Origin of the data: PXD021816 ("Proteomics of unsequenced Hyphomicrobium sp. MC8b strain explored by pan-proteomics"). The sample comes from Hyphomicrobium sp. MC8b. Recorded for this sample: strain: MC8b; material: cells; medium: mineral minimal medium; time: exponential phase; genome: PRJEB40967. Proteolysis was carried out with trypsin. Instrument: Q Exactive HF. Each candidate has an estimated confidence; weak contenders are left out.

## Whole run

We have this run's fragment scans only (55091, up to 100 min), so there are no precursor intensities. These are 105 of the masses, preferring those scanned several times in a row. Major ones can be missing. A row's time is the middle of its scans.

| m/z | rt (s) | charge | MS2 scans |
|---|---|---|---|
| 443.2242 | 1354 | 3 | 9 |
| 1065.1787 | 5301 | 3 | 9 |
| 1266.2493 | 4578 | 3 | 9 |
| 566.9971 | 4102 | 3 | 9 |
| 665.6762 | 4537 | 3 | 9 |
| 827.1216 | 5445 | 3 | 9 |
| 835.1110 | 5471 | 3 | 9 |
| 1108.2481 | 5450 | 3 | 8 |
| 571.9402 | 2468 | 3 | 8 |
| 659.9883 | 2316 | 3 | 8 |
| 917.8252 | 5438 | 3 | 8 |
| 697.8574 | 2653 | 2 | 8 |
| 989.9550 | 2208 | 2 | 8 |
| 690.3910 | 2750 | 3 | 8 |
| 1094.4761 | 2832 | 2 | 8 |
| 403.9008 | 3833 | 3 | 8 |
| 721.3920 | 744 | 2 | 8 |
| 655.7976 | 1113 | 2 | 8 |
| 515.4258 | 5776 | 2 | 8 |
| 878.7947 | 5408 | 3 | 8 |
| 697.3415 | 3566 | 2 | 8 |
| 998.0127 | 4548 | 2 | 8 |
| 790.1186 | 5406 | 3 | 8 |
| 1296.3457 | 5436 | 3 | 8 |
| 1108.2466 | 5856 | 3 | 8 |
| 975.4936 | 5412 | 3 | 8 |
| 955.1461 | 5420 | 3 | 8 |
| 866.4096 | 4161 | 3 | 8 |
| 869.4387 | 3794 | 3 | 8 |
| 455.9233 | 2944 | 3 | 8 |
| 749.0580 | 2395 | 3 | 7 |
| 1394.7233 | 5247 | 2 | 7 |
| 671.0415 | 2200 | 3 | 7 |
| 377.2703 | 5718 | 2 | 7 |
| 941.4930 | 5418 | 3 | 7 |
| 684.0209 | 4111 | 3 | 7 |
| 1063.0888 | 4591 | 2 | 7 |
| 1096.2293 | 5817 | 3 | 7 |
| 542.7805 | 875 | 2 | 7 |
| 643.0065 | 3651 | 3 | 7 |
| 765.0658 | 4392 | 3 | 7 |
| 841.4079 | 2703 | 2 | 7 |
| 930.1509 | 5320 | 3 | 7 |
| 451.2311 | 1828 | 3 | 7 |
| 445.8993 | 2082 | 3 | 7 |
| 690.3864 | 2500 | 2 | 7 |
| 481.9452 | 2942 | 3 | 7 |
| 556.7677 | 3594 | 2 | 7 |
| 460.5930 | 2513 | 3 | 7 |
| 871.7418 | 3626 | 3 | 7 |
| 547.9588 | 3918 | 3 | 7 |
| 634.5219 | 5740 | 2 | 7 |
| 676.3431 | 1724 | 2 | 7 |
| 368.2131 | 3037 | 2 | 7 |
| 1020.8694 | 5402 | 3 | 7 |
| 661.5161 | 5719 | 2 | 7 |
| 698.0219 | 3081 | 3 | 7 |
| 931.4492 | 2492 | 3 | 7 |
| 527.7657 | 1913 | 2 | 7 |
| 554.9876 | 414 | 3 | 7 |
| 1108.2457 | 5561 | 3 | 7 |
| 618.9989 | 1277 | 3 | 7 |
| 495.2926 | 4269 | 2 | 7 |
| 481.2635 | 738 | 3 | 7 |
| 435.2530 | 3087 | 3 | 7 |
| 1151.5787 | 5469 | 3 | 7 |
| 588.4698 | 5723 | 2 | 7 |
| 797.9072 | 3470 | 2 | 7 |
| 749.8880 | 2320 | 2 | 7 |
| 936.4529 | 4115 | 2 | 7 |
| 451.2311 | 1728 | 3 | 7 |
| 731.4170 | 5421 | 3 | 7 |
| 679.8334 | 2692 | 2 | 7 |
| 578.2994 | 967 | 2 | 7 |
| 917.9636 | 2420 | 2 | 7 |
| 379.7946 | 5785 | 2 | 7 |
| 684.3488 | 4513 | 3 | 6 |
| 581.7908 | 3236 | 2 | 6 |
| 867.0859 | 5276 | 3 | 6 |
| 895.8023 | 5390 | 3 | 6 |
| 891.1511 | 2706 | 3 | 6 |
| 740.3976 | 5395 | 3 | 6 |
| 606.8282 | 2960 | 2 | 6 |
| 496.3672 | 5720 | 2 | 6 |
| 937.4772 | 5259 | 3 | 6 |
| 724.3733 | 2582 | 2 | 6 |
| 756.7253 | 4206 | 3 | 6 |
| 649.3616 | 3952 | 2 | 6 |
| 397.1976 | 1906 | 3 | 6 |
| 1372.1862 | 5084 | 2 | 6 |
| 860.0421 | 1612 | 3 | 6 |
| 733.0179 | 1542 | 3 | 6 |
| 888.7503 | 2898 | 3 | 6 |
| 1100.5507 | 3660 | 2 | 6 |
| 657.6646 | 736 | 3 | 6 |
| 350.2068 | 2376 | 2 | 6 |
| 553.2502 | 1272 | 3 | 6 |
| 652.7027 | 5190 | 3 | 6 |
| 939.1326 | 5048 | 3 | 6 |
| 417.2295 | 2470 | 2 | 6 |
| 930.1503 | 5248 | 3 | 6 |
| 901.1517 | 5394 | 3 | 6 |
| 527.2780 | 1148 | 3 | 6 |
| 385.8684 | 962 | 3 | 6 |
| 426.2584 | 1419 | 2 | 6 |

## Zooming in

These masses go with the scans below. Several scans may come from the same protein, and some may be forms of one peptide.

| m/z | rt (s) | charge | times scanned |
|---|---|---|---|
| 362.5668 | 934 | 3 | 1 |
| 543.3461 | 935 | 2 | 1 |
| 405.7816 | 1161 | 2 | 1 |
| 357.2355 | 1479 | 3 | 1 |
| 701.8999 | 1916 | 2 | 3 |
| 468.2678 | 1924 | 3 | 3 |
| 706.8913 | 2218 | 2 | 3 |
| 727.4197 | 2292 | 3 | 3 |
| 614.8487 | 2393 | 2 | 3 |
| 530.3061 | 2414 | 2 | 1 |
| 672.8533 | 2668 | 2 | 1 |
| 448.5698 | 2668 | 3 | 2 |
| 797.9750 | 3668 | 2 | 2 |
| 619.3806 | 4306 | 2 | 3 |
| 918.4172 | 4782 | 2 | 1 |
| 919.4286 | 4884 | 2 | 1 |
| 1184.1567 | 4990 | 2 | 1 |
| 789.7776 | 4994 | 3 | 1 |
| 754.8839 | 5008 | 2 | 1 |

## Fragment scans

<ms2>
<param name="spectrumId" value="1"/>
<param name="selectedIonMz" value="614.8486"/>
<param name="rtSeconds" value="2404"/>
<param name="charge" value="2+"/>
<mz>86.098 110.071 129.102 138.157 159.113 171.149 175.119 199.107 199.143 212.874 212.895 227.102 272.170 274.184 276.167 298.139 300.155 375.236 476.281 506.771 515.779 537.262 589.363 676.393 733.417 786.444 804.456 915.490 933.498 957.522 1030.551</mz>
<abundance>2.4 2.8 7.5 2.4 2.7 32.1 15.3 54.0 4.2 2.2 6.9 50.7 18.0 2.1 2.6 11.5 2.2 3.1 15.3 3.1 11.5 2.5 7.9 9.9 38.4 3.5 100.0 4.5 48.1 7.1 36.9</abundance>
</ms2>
Annotation: none made
What it could be: none found

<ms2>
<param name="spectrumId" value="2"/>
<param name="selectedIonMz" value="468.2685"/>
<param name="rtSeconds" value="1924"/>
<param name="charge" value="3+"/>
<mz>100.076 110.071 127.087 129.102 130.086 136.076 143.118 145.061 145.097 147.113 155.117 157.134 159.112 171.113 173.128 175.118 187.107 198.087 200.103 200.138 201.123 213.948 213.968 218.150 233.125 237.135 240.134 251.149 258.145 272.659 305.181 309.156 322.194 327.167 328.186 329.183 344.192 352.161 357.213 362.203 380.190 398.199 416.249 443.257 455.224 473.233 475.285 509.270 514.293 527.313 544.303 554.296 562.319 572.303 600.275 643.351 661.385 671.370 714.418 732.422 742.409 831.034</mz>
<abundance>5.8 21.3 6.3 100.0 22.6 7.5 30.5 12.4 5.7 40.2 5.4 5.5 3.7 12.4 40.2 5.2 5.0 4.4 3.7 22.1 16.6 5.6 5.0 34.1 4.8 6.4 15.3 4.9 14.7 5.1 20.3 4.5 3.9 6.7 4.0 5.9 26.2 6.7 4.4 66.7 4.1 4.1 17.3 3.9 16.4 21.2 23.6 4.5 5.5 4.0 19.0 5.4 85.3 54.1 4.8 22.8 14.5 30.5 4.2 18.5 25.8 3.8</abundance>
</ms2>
Annotation: {"y1": 147.113, "y2": 218.150, "y3": 305.181, "y4": 362.203, "y5": 475.285, "y6": 562.319, "y7": 661.385, "y8": 732.422, "y9++": 416.249, "b2": 145.061, "b4": 344.192, "b5": 473.233, "b6": 572.303, "b7": 671.370, "b8": 742.409, "y1-H2O": 129.102, "y1-NH3": 130.086, "y2-H2O": 200.138, "y2-NH3": 201.123, "y6-H2O": 544.303, "y6-H2O++": 272.659, "y7-H2O++": 322.194, "y8-H2O": 714.418, "b3-H2O": 198.087, "b4-NH3": 327.167, "b5-H2O": 455.224, "b6-H2O": 554.296, "int(VA-CO)": 143.118, "int(VS-CO)": 159.112, "int(VA)": 171.113, "int(VS)": 187.107, "int(KE-H2O)": 240.134, "int(KE)": 258.145, "int(EVV)": 328.186, "int(AKE)": 329.183, "int(KEV)": 357.213}
What it could be: {"SGAKEVVAVSIGSAK": "99%"}

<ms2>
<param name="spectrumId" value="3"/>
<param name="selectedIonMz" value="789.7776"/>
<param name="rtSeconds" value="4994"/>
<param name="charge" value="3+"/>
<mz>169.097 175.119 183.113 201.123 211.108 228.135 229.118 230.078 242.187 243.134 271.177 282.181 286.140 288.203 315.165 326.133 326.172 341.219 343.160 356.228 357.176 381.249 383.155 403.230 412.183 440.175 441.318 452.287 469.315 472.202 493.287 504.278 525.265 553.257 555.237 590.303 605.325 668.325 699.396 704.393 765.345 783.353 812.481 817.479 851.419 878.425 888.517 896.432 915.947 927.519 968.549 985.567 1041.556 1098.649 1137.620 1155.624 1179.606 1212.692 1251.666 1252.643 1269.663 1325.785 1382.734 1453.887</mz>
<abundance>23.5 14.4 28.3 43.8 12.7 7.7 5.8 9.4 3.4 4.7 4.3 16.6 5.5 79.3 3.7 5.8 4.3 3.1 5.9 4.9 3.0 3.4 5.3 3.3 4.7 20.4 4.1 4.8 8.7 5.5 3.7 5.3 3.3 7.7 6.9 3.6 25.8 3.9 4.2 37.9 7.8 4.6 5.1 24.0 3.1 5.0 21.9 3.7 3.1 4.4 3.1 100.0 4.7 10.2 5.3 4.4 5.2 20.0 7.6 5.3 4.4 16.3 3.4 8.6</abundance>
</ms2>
Annotation: none made
What it could be: no peptide assigned

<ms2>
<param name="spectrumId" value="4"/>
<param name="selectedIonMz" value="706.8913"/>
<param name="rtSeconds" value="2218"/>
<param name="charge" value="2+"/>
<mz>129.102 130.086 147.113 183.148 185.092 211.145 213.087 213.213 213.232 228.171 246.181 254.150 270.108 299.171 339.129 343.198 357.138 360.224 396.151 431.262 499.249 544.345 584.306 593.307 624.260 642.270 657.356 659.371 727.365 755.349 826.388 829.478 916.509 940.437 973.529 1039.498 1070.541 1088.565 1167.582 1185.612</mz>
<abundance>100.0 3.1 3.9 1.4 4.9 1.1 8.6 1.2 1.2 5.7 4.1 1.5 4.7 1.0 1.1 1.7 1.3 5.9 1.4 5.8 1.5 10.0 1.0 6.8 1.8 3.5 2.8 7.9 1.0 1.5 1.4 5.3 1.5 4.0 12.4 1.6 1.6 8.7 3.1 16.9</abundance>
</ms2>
Annotation: {"y1": 147.113, "y2": 246.181, "y3": 360.224, "y4": 431.262, "y5": 544.345, "y6": 659.371, "y8": 829.478, "y9": 916.509, "y10": 973.529, "y11": 1088.565, "y12": 1185.612, "y12++": 593.307, "y13++": 657.356, "b2": 228.171, "b6": 584.306, "y1-H2O": 129.102, "y1-NH3": 130.086, "y3-NH3": 343.198, "y11-H2O": 1070.541, "b2-NH3": 211.145, "int(PD-CO)": 185.092, "int(PD)": 213.087, "int(PDG)": 270.108, "int(LAN)": 299.171, "int(PDGS)": 357.138}
What it could be: {"VKPDGSGIDLANVK": "99%"}

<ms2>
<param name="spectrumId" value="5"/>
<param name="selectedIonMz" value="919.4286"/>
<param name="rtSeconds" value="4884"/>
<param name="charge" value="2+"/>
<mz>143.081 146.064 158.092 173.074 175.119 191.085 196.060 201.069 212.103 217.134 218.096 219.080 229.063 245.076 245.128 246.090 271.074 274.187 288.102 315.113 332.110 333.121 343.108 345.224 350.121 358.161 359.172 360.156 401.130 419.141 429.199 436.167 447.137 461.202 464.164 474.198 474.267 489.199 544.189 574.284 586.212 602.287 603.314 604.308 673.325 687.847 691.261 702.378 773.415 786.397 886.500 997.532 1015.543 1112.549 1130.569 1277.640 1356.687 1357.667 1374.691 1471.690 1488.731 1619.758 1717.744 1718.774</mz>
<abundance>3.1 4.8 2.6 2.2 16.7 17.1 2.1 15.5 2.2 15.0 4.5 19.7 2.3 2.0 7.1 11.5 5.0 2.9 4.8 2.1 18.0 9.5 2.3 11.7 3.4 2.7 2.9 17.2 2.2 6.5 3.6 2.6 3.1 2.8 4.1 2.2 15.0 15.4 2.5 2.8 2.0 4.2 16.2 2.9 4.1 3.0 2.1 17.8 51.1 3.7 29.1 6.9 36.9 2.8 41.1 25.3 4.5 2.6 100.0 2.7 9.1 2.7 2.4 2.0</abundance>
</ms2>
Annotation: {"y1": 175.119, "y2": 274.187, "y3": 345.224, "y4": 474.267, "y5": 603.314, "y6": 702.378, "y7": 773.415, "y8": 886.500, "y9": 1015.543, "y10": 1130.569, "y11": 1277.640, "y12": 1374.691, "y12++": 687.847, "y13": 1488.731, "b2": 219.080, "b3": 350.121, "b4": 464.164, "y1-NH3": 158.092, "y9-H2O": 997.532, "y10-H2O": 1112.549, "y12-H2O": 1356.687, "y12-NH3": 1357.667, "b2-H2O": 201.069, "b3-H2O": 332.110, "b4-NH3": 447.137, "b5-NH3": 544.189, "b6-NH3": 691.261, "a2": 191.085, "a4": 436.167, "int(NP)": 212.103, "int(PF-CO)": 217.134, "int(MN-CO)": 218.096, "int(DE)": 245.076, "int(PF)": 245.128, "int(MN)": 246.090, "int(SMN-H2O)": 315.113, "int(SMN)": 333.121, "int(DEI)": 358.161, "int(NPF)": 359.172, "int(PFD)": 360.156, "int(DEIA)": 429.199, "int(NPFD)": 474.198, "int(PFDE)": 489.199, "int(PFDEI)": 602.287}
What it could be: {"MSMNPFDEIAVEEAVR": "99%"}

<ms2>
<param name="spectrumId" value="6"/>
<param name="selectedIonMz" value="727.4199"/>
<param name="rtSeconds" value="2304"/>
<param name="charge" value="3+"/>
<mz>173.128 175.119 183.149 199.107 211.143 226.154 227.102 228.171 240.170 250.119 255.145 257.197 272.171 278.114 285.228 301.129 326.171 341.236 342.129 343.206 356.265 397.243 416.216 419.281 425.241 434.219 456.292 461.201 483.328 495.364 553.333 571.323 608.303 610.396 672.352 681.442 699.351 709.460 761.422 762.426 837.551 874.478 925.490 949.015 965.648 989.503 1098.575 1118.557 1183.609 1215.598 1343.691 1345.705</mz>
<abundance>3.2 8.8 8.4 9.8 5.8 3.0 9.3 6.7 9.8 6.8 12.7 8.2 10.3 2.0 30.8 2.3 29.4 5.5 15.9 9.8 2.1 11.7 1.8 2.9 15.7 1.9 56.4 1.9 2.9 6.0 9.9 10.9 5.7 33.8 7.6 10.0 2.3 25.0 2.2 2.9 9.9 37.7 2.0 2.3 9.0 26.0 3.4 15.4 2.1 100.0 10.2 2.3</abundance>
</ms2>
Annotation: {"y1": 175.119, "y2": 272.171, "y3": 343.206, "y4": 456.292, "y5": 571.323, "y8": 874.478, "y9": 989.503, "y11": 1215.598, "y11++": 608.303, "y12": 1343.691, "y12++": 672.352, "b2": 285.228, "b4": 495.364, "b5": 610.396, "b6": 709.460, "b7": 837.551, "b7++": 419.281, "b8": 965.648, "b8++": 483.328, "y2-NH3": 255.145, "int(PL-CO)": 183.149, "int(PE-CO)": 199.107, "int(PL)": 211.143, "int(KP)": 226.154, "int(PE)": 227.102, "int(VK)": 228.171, "int(K[Methyl]P)": 240.170, "int(KK)": 257.197, "int(PLD)": 326.171, "int(PED)": 342.129, "int(VKK)": 356.265, "int(PLDV)": 425.241, "int(PLDVK)": 553.333}
What it could be: {"K[Methyl]K[Methyl]PLDVKKPEDFGVDIAPR": "80%", "other": "20%"}

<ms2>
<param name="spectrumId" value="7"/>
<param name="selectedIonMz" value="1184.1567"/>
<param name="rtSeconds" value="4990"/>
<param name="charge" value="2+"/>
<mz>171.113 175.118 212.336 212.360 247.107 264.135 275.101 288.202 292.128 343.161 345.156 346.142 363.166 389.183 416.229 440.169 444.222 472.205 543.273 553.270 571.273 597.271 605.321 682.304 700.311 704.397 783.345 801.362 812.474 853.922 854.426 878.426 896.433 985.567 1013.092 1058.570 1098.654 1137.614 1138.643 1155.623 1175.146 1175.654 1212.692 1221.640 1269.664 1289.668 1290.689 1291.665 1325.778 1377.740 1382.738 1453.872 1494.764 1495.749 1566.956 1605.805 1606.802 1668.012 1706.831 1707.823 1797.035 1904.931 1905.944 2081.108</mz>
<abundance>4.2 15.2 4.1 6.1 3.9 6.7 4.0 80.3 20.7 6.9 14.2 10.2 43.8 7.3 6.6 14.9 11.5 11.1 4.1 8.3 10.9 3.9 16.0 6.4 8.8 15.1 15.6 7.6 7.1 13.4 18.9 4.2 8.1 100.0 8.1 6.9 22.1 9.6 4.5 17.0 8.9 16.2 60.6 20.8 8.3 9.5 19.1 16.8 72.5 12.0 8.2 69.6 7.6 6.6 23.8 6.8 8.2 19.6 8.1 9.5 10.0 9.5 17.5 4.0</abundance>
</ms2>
Annotation: none made
What it could be: not identified

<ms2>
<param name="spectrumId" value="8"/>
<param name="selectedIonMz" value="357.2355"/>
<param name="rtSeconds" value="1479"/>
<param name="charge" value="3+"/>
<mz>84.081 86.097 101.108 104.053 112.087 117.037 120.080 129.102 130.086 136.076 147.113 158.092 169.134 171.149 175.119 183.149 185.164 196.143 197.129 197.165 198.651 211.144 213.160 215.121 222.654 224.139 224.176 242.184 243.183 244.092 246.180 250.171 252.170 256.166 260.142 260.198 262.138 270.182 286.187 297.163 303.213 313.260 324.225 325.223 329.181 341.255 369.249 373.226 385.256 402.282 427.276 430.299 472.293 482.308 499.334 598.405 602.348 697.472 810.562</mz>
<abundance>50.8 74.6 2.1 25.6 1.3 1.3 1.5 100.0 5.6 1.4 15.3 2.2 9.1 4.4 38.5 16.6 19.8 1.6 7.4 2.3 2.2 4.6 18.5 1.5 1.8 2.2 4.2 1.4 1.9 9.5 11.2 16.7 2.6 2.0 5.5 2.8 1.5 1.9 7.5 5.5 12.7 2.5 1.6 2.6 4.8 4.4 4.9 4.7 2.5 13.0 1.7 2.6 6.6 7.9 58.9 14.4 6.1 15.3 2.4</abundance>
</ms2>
Annotation: {"y1": 175.119, "y2": 303.213, "y3": 402.282, "y4": 499.334, "y4++": 250.171, "y5": 598.405, "y6": 697.472, "y7": 810.562, "b2": 260.142, "b3": 373.226, "b4": 472.293, "b5++": 286.187, "y1-NH3": 158.092, "y3-NH3": 385.256, "y4-NH3": 482.308, "int(VP-CO)": 169.134, "int(IV-CO)": 185.164, "int(VP)": 197.129, "int(IV)": 213.160, "int(KI)": 242.184, "int(PVK)": 325.223, "int(KIV)": 341.255, "imm K-NH3": 84.081, "imm L/I": 86.097, "imm K": 101.108, "imm M": 104.053, "imm R-NH3": 112.087}
What it could be: {"MKIVVPVKR": "98%"}

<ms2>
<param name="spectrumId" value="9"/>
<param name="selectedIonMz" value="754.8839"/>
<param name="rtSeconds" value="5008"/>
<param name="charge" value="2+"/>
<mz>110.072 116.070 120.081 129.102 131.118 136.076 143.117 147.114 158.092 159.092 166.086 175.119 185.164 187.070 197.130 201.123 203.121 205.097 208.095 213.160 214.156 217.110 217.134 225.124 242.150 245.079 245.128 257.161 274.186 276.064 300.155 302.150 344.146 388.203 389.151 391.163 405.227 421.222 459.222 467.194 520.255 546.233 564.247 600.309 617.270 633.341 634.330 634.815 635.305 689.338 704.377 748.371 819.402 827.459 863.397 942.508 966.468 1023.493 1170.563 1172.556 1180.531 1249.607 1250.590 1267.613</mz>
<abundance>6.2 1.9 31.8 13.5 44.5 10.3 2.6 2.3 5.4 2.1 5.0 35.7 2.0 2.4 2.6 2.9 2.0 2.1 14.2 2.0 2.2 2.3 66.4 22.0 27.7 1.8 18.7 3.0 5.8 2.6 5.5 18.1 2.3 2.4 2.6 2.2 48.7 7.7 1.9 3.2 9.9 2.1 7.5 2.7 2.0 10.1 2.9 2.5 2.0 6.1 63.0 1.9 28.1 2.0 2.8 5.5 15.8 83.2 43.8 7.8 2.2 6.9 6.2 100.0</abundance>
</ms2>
Annotation: {"y1": 175.119, "y2": 274.186, "y3": 405.227, "y4": 520.255, "y5": 633.341, "y6": 704.377, "y7": 819.402, "y8": 966.468, "y9": 1023.493, "y10": 1170.563, "y11": 1267.613, "b2": 242.150, "y1-NH3": 158.092, "y2-NH3": 257.161, "y3-NH3": 388.203, "y11-H2O": 1249.607, "y11-NH3": 1250.590, "y12-H2O++": 689.338, "b2-NH3": 225.124, "a2": 214.156, "int(DA)": 187.070, "int(FG)": 205.097, "int(PF-CO)": 217.134, "int(PF)": 245.128, "int(DAL)": 300.155, "int(PFG)": 302.150, "int(GFDA)": 391.163, "int(FGFD)": 467.194, "int(PFGFD)": 564.247, "imm F": 120.081}
What it could be: {"IQPFGFDALDMVR": "99%"}

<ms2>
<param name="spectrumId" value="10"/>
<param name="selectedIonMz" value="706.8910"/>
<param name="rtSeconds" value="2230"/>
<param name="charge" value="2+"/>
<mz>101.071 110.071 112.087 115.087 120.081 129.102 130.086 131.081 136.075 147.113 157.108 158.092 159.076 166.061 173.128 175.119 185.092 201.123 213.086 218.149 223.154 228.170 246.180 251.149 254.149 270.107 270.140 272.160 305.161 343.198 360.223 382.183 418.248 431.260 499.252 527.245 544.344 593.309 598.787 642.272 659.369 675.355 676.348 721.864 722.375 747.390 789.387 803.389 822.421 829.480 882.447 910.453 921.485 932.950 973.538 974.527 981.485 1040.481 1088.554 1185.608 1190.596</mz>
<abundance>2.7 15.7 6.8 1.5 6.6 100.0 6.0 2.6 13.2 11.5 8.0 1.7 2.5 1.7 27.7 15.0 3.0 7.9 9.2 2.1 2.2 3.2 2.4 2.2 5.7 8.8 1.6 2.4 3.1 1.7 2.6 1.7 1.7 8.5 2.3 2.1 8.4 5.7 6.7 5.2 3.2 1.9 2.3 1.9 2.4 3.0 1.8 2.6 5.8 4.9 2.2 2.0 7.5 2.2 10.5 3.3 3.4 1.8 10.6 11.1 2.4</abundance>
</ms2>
Same precursor as scan 4 and at about the same time. Recurring here: scan 4's y4, y5, y6, y8, y10, y11, y12 and y12++.
Annotation: {"y1": 147.113, "y2": 246.180, "y3": 360.223, "y4": 431.260, "y5": 544.344, "y6": 659.369, "y8": 829.480, "y10": 973.538, "y11": 1088.554, "y12": 1185.608, "y12++": 593.309, "b2": 228.170, "y1-H2O": 129.102, "y1-NH3": 130.086, "y3-NH3": 343.198, "int(PDG)": 270.107, "int(PDGSGI)": 527.245}
What it could be: {"VKPDGSGIDLANVK": "99%"}

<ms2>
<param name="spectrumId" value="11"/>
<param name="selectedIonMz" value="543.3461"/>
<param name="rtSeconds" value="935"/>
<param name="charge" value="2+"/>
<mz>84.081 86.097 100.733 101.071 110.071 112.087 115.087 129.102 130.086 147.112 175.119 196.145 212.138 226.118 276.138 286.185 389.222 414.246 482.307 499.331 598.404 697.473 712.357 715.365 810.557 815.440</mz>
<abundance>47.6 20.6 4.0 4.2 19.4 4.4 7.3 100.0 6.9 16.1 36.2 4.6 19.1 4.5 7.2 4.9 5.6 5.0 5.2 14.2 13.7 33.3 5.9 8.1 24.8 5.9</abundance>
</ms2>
Compared with scan 8, the neutral mass is about 15.99 Da heavier. Recurring here: that scan's y1, y4, y5, y6 and y7. Moved by the same mass: that scan's b2 to 276.138, b3 to 389.222.
Annotation: {"y1": 175.119, "y4": 499.331, "y5": 598.404, "y6": 697.473, "y7": 810.557, "b2": 276.138, "b3": 389.222, "y2-NH3": 286.185, "y4-NH3": 482.307, "b2-CH4SO": 212.138, "imm K-NH3": 84.081, "imm L/I": 86.097, "imm R-NH3": 112.087}
What it could be: {"M[Oxidation]KIVVPVKR": "99%"}

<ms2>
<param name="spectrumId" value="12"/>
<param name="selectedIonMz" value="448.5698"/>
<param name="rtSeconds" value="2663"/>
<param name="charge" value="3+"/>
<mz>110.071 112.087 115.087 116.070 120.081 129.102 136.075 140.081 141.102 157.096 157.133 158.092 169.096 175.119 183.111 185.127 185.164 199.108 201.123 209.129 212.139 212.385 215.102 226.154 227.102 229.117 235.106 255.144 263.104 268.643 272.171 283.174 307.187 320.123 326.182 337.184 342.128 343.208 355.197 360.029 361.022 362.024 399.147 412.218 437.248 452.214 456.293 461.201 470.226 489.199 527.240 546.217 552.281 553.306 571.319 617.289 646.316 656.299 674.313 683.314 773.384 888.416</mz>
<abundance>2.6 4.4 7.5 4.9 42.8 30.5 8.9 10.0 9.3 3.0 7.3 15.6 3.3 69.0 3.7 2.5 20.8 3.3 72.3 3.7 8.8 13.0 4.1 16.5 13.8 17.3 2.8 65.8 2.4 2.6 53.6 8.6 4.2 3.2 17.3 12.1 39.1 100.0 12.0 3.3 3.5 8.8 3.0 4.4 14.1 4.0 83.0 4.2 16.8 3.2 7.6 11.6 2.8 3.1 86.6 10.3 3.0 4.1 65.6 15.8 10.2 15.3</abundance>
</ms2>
Annotation: {"y1": 175.119, "y2": 272.171, "y3": 343.208, "y4": 456.293, "y5": 571.319, "b2": 226.154, "b3": 355.197, "b4": 470.226, "b5": 617.289, "b6": 674.313, "b7": 773.384, "b8": 888.416, "y1-NH3": 158.092, "y2-NH3": 255.144, "y3-NH3": 326.182, "y5-H2O": 553.306, "b2-NH3": 209.129, "b3-H2O": 337.184, "b3-H2O++": 169.096, "b4-H2O": 452.214, "b4-NH3++": 227.102, "b6-H2O": 656.299, "a6": 646.316, "int(GV-CO)": 129.102, "int(GV)": 157.096, "int(IA-CO)": 157.133, "int(IA)": 185.127, "int(DI-CO)": 201.123, "int(VD)": 215.102, "int(DI)": 229.117, "int(DF-CO)": 235.106, "int(DF)": 263.104, "int(DFG)": 320.123, "int(PED)": 342.128, "int(PEDF)": 489.199, "int(PEDFG)": 546.217, "imm R-NH3": 112.087, "imm F": 120.081}
What it could be: {"KPEDFGVDIAPR": "99%"}

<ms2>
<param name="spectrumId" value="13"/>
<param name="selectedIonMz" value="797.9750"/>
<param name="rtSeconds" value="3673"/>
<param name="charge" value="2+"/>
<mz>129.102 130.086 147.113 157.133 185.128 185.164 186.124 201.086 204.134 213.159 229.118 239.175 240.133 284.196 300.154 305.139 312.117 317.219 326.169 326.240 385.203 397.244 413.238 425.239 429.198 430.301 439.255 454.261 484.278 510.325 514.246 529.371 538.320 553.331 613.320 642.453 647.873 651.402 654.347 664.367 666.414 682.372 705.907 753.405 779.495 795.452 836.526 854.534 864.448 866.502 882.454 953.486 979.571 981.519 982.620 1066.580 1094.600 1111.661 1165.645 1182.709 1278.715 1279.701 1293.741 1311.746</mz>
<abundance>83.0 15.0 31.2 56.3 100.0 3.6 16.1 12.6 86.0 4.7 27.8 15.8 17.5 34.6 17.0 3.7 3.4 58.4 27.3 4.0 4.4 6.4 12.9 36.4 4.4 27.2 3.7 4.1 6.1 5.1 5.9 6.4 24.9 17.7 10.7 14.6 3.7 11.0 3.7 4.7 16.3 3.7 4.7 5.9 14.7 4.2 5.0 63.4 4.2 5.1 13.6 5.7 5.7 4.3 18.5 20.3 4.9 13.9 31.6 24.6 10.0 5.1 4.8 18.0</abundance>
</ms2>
Annotation: none made
What it could be: none found

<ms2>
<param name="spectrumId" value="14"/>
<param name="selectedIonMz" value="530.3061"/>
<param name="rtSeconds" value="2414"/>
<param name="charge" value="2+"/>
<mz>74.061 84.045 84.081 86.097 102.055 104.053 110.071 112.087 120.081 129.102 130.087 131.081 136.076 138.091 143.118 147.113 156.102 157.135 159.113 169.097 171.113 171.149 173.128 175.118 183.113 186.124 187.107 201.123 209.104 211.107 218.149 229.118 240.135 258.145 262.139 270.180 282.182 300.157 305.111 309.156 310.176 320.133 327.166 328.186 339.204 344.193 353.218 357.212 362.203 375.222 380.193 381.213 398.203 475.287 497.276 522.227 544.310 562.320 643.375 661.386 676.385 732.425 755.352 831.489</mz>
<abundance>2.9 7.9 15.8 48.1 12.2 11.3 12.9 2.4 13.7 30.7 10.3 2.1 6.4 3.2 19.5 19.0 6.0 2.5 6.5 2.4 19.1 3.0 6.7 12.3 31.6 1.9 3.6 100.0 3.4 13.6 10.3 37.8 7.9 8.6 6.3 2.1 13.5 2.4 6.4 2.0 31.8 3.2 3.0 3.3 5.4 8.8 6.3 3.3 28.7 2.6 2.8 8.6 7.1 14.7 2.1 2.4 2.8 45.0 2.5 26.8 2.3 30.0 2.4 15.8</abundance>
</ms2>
Compared with scan 2, this peptide measures about 343.19 Da lighter. The peaks in common include scan 2's y1, y2, y4, y5, y6, y7 and y8. Moved by the same mass: that scan's b6 to 229.118 (b2 here), b7 to 328.186 (b3 here).
Annotation: {"y1": 147.113, "y2": 218.149, "y4": 362.203, "y5": 475.287, "y6": 562.320, "y7": 661.386, "y8": 732.425, "y9": 831.489, "b2": 229.118, "b3": 328.186, "y1-H2O": 129.102, "y1-NH3": 130.087, "y4-H2O": 344.193, "y6-H2O": 544.310, "y7-H2O": 643.375, "b2-H2O": 211.107, "b3-H2O": 310.176, "b4-H2O": 381.213, "a1": 102.055, "a2": 201.123, "int(VA-CO)": 143.118, "int(VS-CO)": 159.113, "int(VS-H2O)": 169.097, "int(VA)": 171.113, "int(VS)": 187.107, "int(AVS-H2O)": 240.135, "int(AVS)": 258.145, "int(VVA)": 270.180, "int(VAVS)": 357.212, "imm E-H2O": 84.045, "imm K-NH3": 84.081, "imm L/I": 86.097}
What it could be: {"EVVAVSIGSAK": "99%"}

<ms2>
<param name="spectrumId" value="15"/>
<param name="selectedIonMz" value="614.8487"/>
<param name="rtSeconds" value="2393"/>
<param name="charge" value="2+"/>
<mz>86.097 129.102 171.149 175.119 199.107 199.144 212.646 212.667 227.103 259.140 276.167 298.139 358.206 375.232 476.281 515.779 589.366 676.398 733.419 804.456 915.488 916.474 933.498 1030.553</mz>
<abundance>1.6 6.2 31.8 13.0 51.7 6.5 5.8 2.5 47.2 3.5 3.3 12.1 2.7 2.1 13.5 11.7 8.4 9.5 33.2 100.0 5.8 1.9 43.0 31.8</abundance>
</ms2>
Annotation: none made
What it could be: none found

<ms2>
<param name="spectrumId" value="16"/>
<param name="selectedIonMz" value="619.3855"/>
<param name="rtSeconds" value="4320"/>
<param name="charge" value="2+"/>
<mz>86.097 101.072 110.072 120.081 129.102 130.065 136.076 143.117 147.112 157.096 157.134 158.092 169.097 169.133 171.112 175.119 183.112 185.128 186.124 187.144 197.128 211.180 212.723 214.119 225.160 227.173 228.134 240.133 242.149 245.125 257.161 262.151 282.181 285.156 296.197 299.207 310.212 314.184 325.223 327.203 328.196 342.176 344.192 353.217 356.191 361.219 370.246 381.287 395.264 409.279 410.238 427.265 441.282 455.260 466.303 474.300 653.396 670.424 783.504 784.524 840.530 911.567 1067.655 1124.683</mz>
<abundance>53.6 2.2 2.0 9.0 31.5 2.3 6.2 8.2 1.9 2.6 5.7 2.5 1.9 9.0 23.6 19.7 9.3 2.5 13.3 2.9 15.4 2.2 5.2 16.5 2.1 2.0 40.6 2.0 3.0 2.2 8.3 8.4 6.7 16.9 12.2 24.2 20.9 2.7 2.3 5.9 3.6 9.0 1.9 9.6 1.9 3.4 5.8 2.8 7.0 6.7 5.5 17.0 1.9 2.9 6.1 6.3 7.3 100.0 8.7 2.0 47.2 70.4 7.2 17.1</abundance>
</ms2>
Annotation: {"y1": 175.119, "y2": 262.151, "y3": 361.219, "y4": 474.300, "y6": 670.424, "y7": 783.504, "y8": 840.530, "y9": 911.567, "y11": 1067.655, "y12": 1124.683, "b2": 171.112, "b3": 228.134, "b4": 327.203, "b6": 455.260, "y1-NH3": 158.092, "y2-NH3": 245.125, "y3-NH3": 344.192, "y6-NH3": 653.396, "a2": 143.117, "a4": 299.207, "a6": 427.265, "int(GV-CO)": 129.102, "int(GV)": 157.096, "int(PV-CO)": 169.133, "int(PV)": 197.128, "int(GGV)": 214.119, "int(AGI)": 242.149, "int(GGVA)": 285.156, "int(IPV)": 310.212, "int(PVLV)": 409.279, "imm L/I": 86.097}
What it could be: {"IGGVAGIPVLVSR": "99%"}

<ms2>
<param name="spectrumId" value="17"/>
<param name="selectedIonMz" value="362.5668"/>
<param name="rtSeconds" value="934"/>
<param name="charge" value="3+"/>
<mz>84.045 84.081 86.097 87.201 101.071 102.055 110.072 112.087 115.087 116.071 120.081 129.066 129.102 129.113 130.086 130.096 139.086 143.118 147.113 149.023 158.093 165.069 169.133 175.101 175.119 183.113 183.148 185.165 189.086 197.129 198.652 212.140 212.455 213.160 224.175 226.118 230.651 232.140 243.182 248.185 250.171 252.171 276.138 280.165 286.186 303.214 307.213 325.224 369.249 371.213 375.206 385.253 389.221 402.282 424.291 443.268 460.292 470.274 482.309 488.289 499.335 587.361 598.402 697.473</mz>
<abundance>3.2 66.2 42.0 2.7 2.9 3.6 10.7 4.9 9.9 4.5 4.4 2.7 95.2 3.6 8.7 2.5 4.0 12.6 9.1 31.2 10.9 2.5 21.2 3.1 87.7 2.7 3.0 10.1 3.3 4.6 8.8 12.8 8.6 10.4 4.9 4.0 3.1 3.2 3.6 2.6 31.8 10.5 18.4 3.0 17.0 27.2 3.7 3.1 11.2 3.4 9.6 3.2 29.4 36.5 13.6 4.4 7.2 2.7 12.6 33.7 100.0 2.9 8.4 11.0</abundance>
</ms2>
Same neutral mass as scan 11, at another charge and at about the same time. The peaks in common include scan 11's b2, b3, y1, y4, y5 and y6.
Annotation: {"y1": 175.119, "y2": 303.214, "y3": 402.282, "y4": 499.335, "y4++": 250.171, "y5": 598.402, "y6": 697.473, "b2": 276.138, "b3": 389.221, "b4": 488.289, "b5": 587.361, "y1-NH3": 158.093, "y2-NH3": 286.186, "y3-NH3": 385.253, "y4-NH3": 482.309, "b2-CH4SO": 212.140, "b3-CH4SO": 325.224, "b3-H2O": 371.213, "b4-CH4SO": 424.291, "a4": 460.292, "int(VP-CO)": 169.133, "int(IV-CO)": 185.165, "int(VP)": 197.129, "int(IV)": 213.160, "imm K-NH3": 84.081, "imm L/I": 86.097, "imm R-NH3": 112.087, "imm R": 129.113}
What it could be: {"M[Oxidation]KIVVPVKR": "99%"}

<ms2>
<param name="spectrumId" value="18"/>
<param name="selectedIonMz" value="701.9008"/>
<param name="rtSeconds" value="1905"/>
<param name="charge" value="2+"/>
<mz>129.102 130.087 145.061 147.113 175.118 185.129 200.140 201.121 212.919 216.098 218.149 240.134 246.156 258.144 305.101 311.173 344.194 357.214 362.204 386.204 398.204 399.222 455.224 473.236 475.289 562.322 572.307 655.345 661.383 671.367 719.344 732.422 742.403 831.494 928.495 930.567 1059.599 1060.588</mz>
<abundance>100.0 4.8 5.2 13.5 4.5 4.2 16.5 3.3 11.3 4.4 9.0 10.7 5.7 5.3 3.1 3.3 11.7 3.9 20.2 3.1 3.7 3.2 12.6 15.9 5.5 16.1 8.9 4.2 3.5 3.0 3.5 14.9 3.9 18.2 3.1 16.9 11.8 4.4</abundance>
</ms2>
The same neutral mass as scan 2, in a different charge state and at about the same time. The peaks in common include scan 2's b8, y1, y2, y4, y5, y6, y7 and y8.
Annotation: {"y1": 147.113, "y2": 218.149, "y4": 362.204, "y5": 475.289, "y6": 562.322, "y7": 661.383, "y8": 732.422, "y9": 831.494, "y10": 930.567, "y11": 1059.599, "b2": 145.061, "b3": 216.098, "b4": 344.194, "b5": 473.236, "b6": 572.307, "b7": 671.367, "b8": 742.403, "b10": 928.495, "y1-H2O": 129.102, "y1-NH3": 130.087, "y2-H2O": 200.140, "y2-NH3": 201.121, "b5-H2O": 455.224, "int(KE-H2O)": 240.134, "int(KE)": 258.144, "int(KEV)": 357.214, "int(GAKE)": 386.204, "int(EVVA)": 399.222}
What it could be: {"SGAKEVVAVSIGSAK": "99%"}

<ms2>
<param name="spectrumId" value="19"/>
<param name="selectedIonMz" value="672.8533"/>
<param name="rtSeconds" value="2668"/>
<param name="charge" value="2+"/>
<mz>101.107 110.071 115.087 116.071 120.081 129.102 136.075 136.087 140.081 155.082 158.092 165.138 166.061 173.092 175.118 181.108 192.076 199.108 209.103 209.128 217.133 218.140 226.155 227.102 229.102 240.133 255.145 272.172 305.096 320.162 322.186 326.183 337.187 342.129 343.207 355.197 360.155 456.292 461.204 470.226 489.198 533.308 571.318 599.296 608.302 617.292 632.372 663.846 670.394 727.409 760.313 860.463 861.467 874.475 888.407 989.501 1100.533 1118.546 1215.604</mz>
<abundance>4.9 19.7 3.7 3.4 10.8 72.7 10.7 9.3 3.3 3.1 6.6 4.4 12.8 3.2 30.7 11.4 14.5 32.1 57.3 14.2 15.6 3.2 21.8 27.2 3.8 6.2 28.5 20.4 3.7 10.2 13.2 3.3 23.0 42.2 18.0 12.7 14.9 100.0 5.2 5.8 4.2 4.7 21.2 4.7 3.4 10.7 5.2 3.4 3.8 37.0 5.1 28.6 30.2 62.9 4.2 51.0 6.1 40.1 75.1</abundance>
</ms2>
Annotation: {"y1": 175.118, "y2": 272.172, "y3": 343.207, "y4": 456.292, "y5": 571.318, "y6": 670.394, "y7": 727.409, "y8": 874.475, "y9": 989.501, "y10": 1118.546, "y11": 1215.604, "y11++": 608.302, "b2": 226.155, "b3": 355.197, "b4": 470.226, "b5": 617.292, "b8": 888.407, "y1-NH3": 158.092, "y2-NH3": 255.145, "y3-NH3": 326.183, "y10-H2O": 1100.533, "y11-H2O++": 599.296, "b2-NH3": 209.128, "b3-H2O": 337.187, "a1": 101.107, "int(PE-CO)": 199.108, "int(PE)": 227.102, "int(PED)": 342.129, "int(PEDF)": 489.198, "imm F": 120.081}
What it could be: {"KPEDFGVDIAPR with an M+1 precursor": "99%"}

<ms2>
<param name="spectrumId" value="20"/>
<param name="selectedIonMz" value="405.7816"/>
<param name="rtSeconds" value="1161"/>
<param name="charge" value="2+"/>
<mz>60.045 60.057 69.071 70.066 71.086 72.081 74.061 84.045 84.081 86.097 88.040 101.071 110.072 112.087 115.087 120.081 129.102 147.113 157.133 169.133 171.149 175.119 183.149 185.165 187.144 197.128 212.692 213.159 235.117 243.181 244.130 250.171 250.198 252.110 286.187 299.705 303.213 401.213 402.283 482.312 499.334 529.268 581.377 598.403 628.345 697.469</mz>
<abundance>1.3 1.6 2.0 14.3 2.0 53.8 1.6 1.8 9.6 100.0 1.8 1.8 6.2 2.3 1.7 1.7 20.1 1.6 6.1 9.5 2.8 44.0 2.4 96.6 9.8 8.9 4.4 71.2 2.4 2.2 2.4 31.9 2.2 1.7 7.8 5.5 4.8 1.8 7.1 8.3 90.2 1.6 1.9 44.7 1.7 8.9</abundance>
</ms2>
Compared with scan 8, this peptide measures about 259.14 Da lighter. Shared peaks include scan 8's y1, y2, y3, y4, y4++, y5 and y6. Shifted by that mass: that scan's b4 to 213.159 (b2 here).
Annotation: {"y1": 175.119, "y2": 303.213, "y3": 402.283, "y4": 499.334, "y4++": 250.171, "y5": 598.403, "y5++": 299.705, "y6": 697.469, "b2": 213.159, "y2-NH3": 286.187, "y4-NH3": 482.312, "y5-NH3": 581.377, "a2": 185.165, "int(VP-CO)": 169.133, "int(VP)": 197.128, "imm P": 70.066, "imm V": 72.081, "imm K-NH3": 84.081, "imm L/I": 86.097, "imm R-NH3": 112.087}
What it could be: {"IVVPVKR": "95%"}

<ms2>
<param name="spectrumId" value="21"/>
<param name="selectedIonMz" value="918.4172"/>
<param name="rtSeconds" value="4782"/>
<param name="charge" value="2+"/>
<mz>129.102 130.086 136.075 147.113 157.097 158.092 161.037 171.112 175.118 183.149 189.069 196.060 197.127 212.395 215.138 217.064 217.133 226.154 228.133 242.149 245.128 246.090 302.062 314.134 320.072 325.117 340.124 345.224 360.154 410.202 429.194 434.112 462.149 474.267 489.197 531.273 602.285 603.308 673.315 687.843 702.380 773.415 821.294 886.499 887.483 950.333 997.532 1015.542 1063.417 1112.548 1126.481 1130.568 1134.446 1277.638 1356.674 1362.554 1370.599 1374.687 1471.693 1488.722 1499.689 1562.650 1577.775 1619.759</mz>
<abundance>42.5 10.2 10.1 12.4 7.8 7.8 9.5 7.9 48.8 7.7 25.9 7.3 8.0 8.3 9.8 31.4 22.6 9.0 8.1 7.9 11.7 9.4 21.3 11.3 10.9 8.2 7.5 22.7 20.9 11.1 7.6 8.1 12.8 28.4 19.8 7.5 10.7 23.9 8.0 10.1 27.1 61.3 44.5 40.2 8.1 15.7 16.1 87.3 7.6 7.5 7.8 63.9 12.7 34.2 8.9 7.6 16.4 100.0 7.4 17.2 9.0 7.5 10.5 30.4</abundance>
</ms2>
Against scan 5, this peptide measures about 2.02 Da lighter. The peaks in common include scan 5's y7, y8, y9, y10, y11, y12, y12++ and y13. Shifted by that mass: that scan's b2 to 217.064, b4 to 462.149.
Annotation: {"y1": 175.118, "y3": 345.224, "y4": 474.267, "y5": 603.308, "y6": 702.380, "y7": 773.415, "y8": 886.499, "y9": 1015.542, "y10": 1130.568, "y11": 1277.638, "y12": 1374.687, "y12++": 687.843, "y13": 1488.722, "y14": 1619.759, "b2": 217.064, "b4": 462.149, "b7": 821.294, "b8": 950.333, "b9": 1063.417, "b10": 1134.446, "b12": 1362.554, "b14": 1562.650, "y1-NH3": 158.092, "y9-H2O": 997.532, "y10-H2O": 1112.548, "y12-H2O": 1356.674, "y13-NH3": 1471.693, "a2": 189.069, "int(AV)": 171.112, "int(PF-CO)": 217.133, "int(PF)": 245.128, "int(MN)": 246.090, "int(PFD)": 360.154, "int(DEIA)": 429.194, "int(PFDE)": 489.197, "int(PFDEI)": 602.285, "int(PFDEIA)": 673.315}
What it could be: {"M[Oxidation]S[Dehydrated]MNPFDEIAVEEAVR": "90%"}

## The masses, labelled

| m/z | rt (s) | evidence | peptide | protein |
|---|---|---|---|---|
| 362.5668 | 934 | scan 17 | M[Oxidation]KIVVPVKR | Electron transfer flavoprotein subunit beta (A0A1I7NU64) |
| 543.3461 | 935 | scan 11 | M[Oxidation]KIVVPVKR | Electron transfer flavoprotein subunit beta (A0A1I7NU64) |
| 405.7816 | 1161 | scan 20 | IVVPVKR | Electron transfer flavoprotein subunit beta (A0A1I7NU64) |
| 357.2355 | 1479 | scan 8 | MKIVVPVKR | Electron transfer flavoprotein subunit beta (A0A1I7NU64) |
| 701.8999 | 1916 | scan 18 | SGAKEVVAVSIGSAK | Electron transfer flavoprotein subunit beta (A0A1I7NU64) |
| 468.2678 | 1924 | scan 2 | SGAKEVVAVSIGSAK | Electron transfer flavoprotein subunit beta (A0A1I7NU64) |
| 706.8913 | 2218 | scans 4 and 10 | VKPDGSGIDLANVK | Electron transfer flavoprotein subunit beta (A0A1I7NU64) |
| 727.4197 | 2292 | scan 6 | K[Methyl]K[Methyl]PLDVKKPEDFGVDIAPR (uncertain) | Electron transfer flavoprotein subunit beta (A0A1I7NU64), if the peptide is right |
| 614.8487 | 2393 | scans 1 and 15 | unknown | - |
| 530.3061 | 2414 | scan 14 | EVVAVSIGSAK | Electron transfer flavoprotein subunit beta (A0A1I7NU64) |
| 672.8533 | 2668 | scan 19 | KPEDFGVDIAPR with an M+1 precursor | Electron transfer flavoprotein subunit beta (A0A1I7NU64) |
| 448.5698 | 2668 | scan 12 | KPEDFGVDIAPR | Electron transfer flavoprotein subunit beta (A0A1I7NU64) |
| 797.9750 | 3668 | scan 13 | unknown | - |
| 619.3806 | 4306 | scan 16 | IGGVAGIPVLVSR | Aminomethyltransferase (A0A1I7NF09) |
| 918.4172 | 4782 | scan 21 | M[Oxidation]S[Dehydrated]MNPFDEIAVEEAVR | a variant or close relative of Electron transfer flavoprotein subunit beta (A0A1I7NU64) |
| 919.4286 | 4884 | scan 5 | MSMNPFDEIAVEEAVR | a variant or close relative of Electron transfer flavoprotein subunit beta (A0A1I7NU64) |
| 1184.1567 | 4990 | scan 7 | unknown | - |
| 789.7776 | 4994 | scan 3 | unknown | - |
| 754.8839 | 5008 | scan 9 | IQPFGFDALDMVR | Aminomethyltransferase (A0A1I7NF09) |

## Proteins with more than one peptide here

- Scans 2, 4, 5, 8, 10, 11, 12, 14, 17, 18, 19, 20 and 21: 7 peptides of Electron transfer flavoprotein subunit beta (SAMN04488557_3624, A0A1I7NU64, Hyphomicrobium facile) or of its close relatives. Scan 6 may belong here too.
- Scans 9 and 16: 2 peptides of Aminomethyltransferase (SAMN04488557_1894, A0A1I7NF09, Hyphomicrobium facile). These scans cover residues 586-598 and 632-644 of its 783 residues.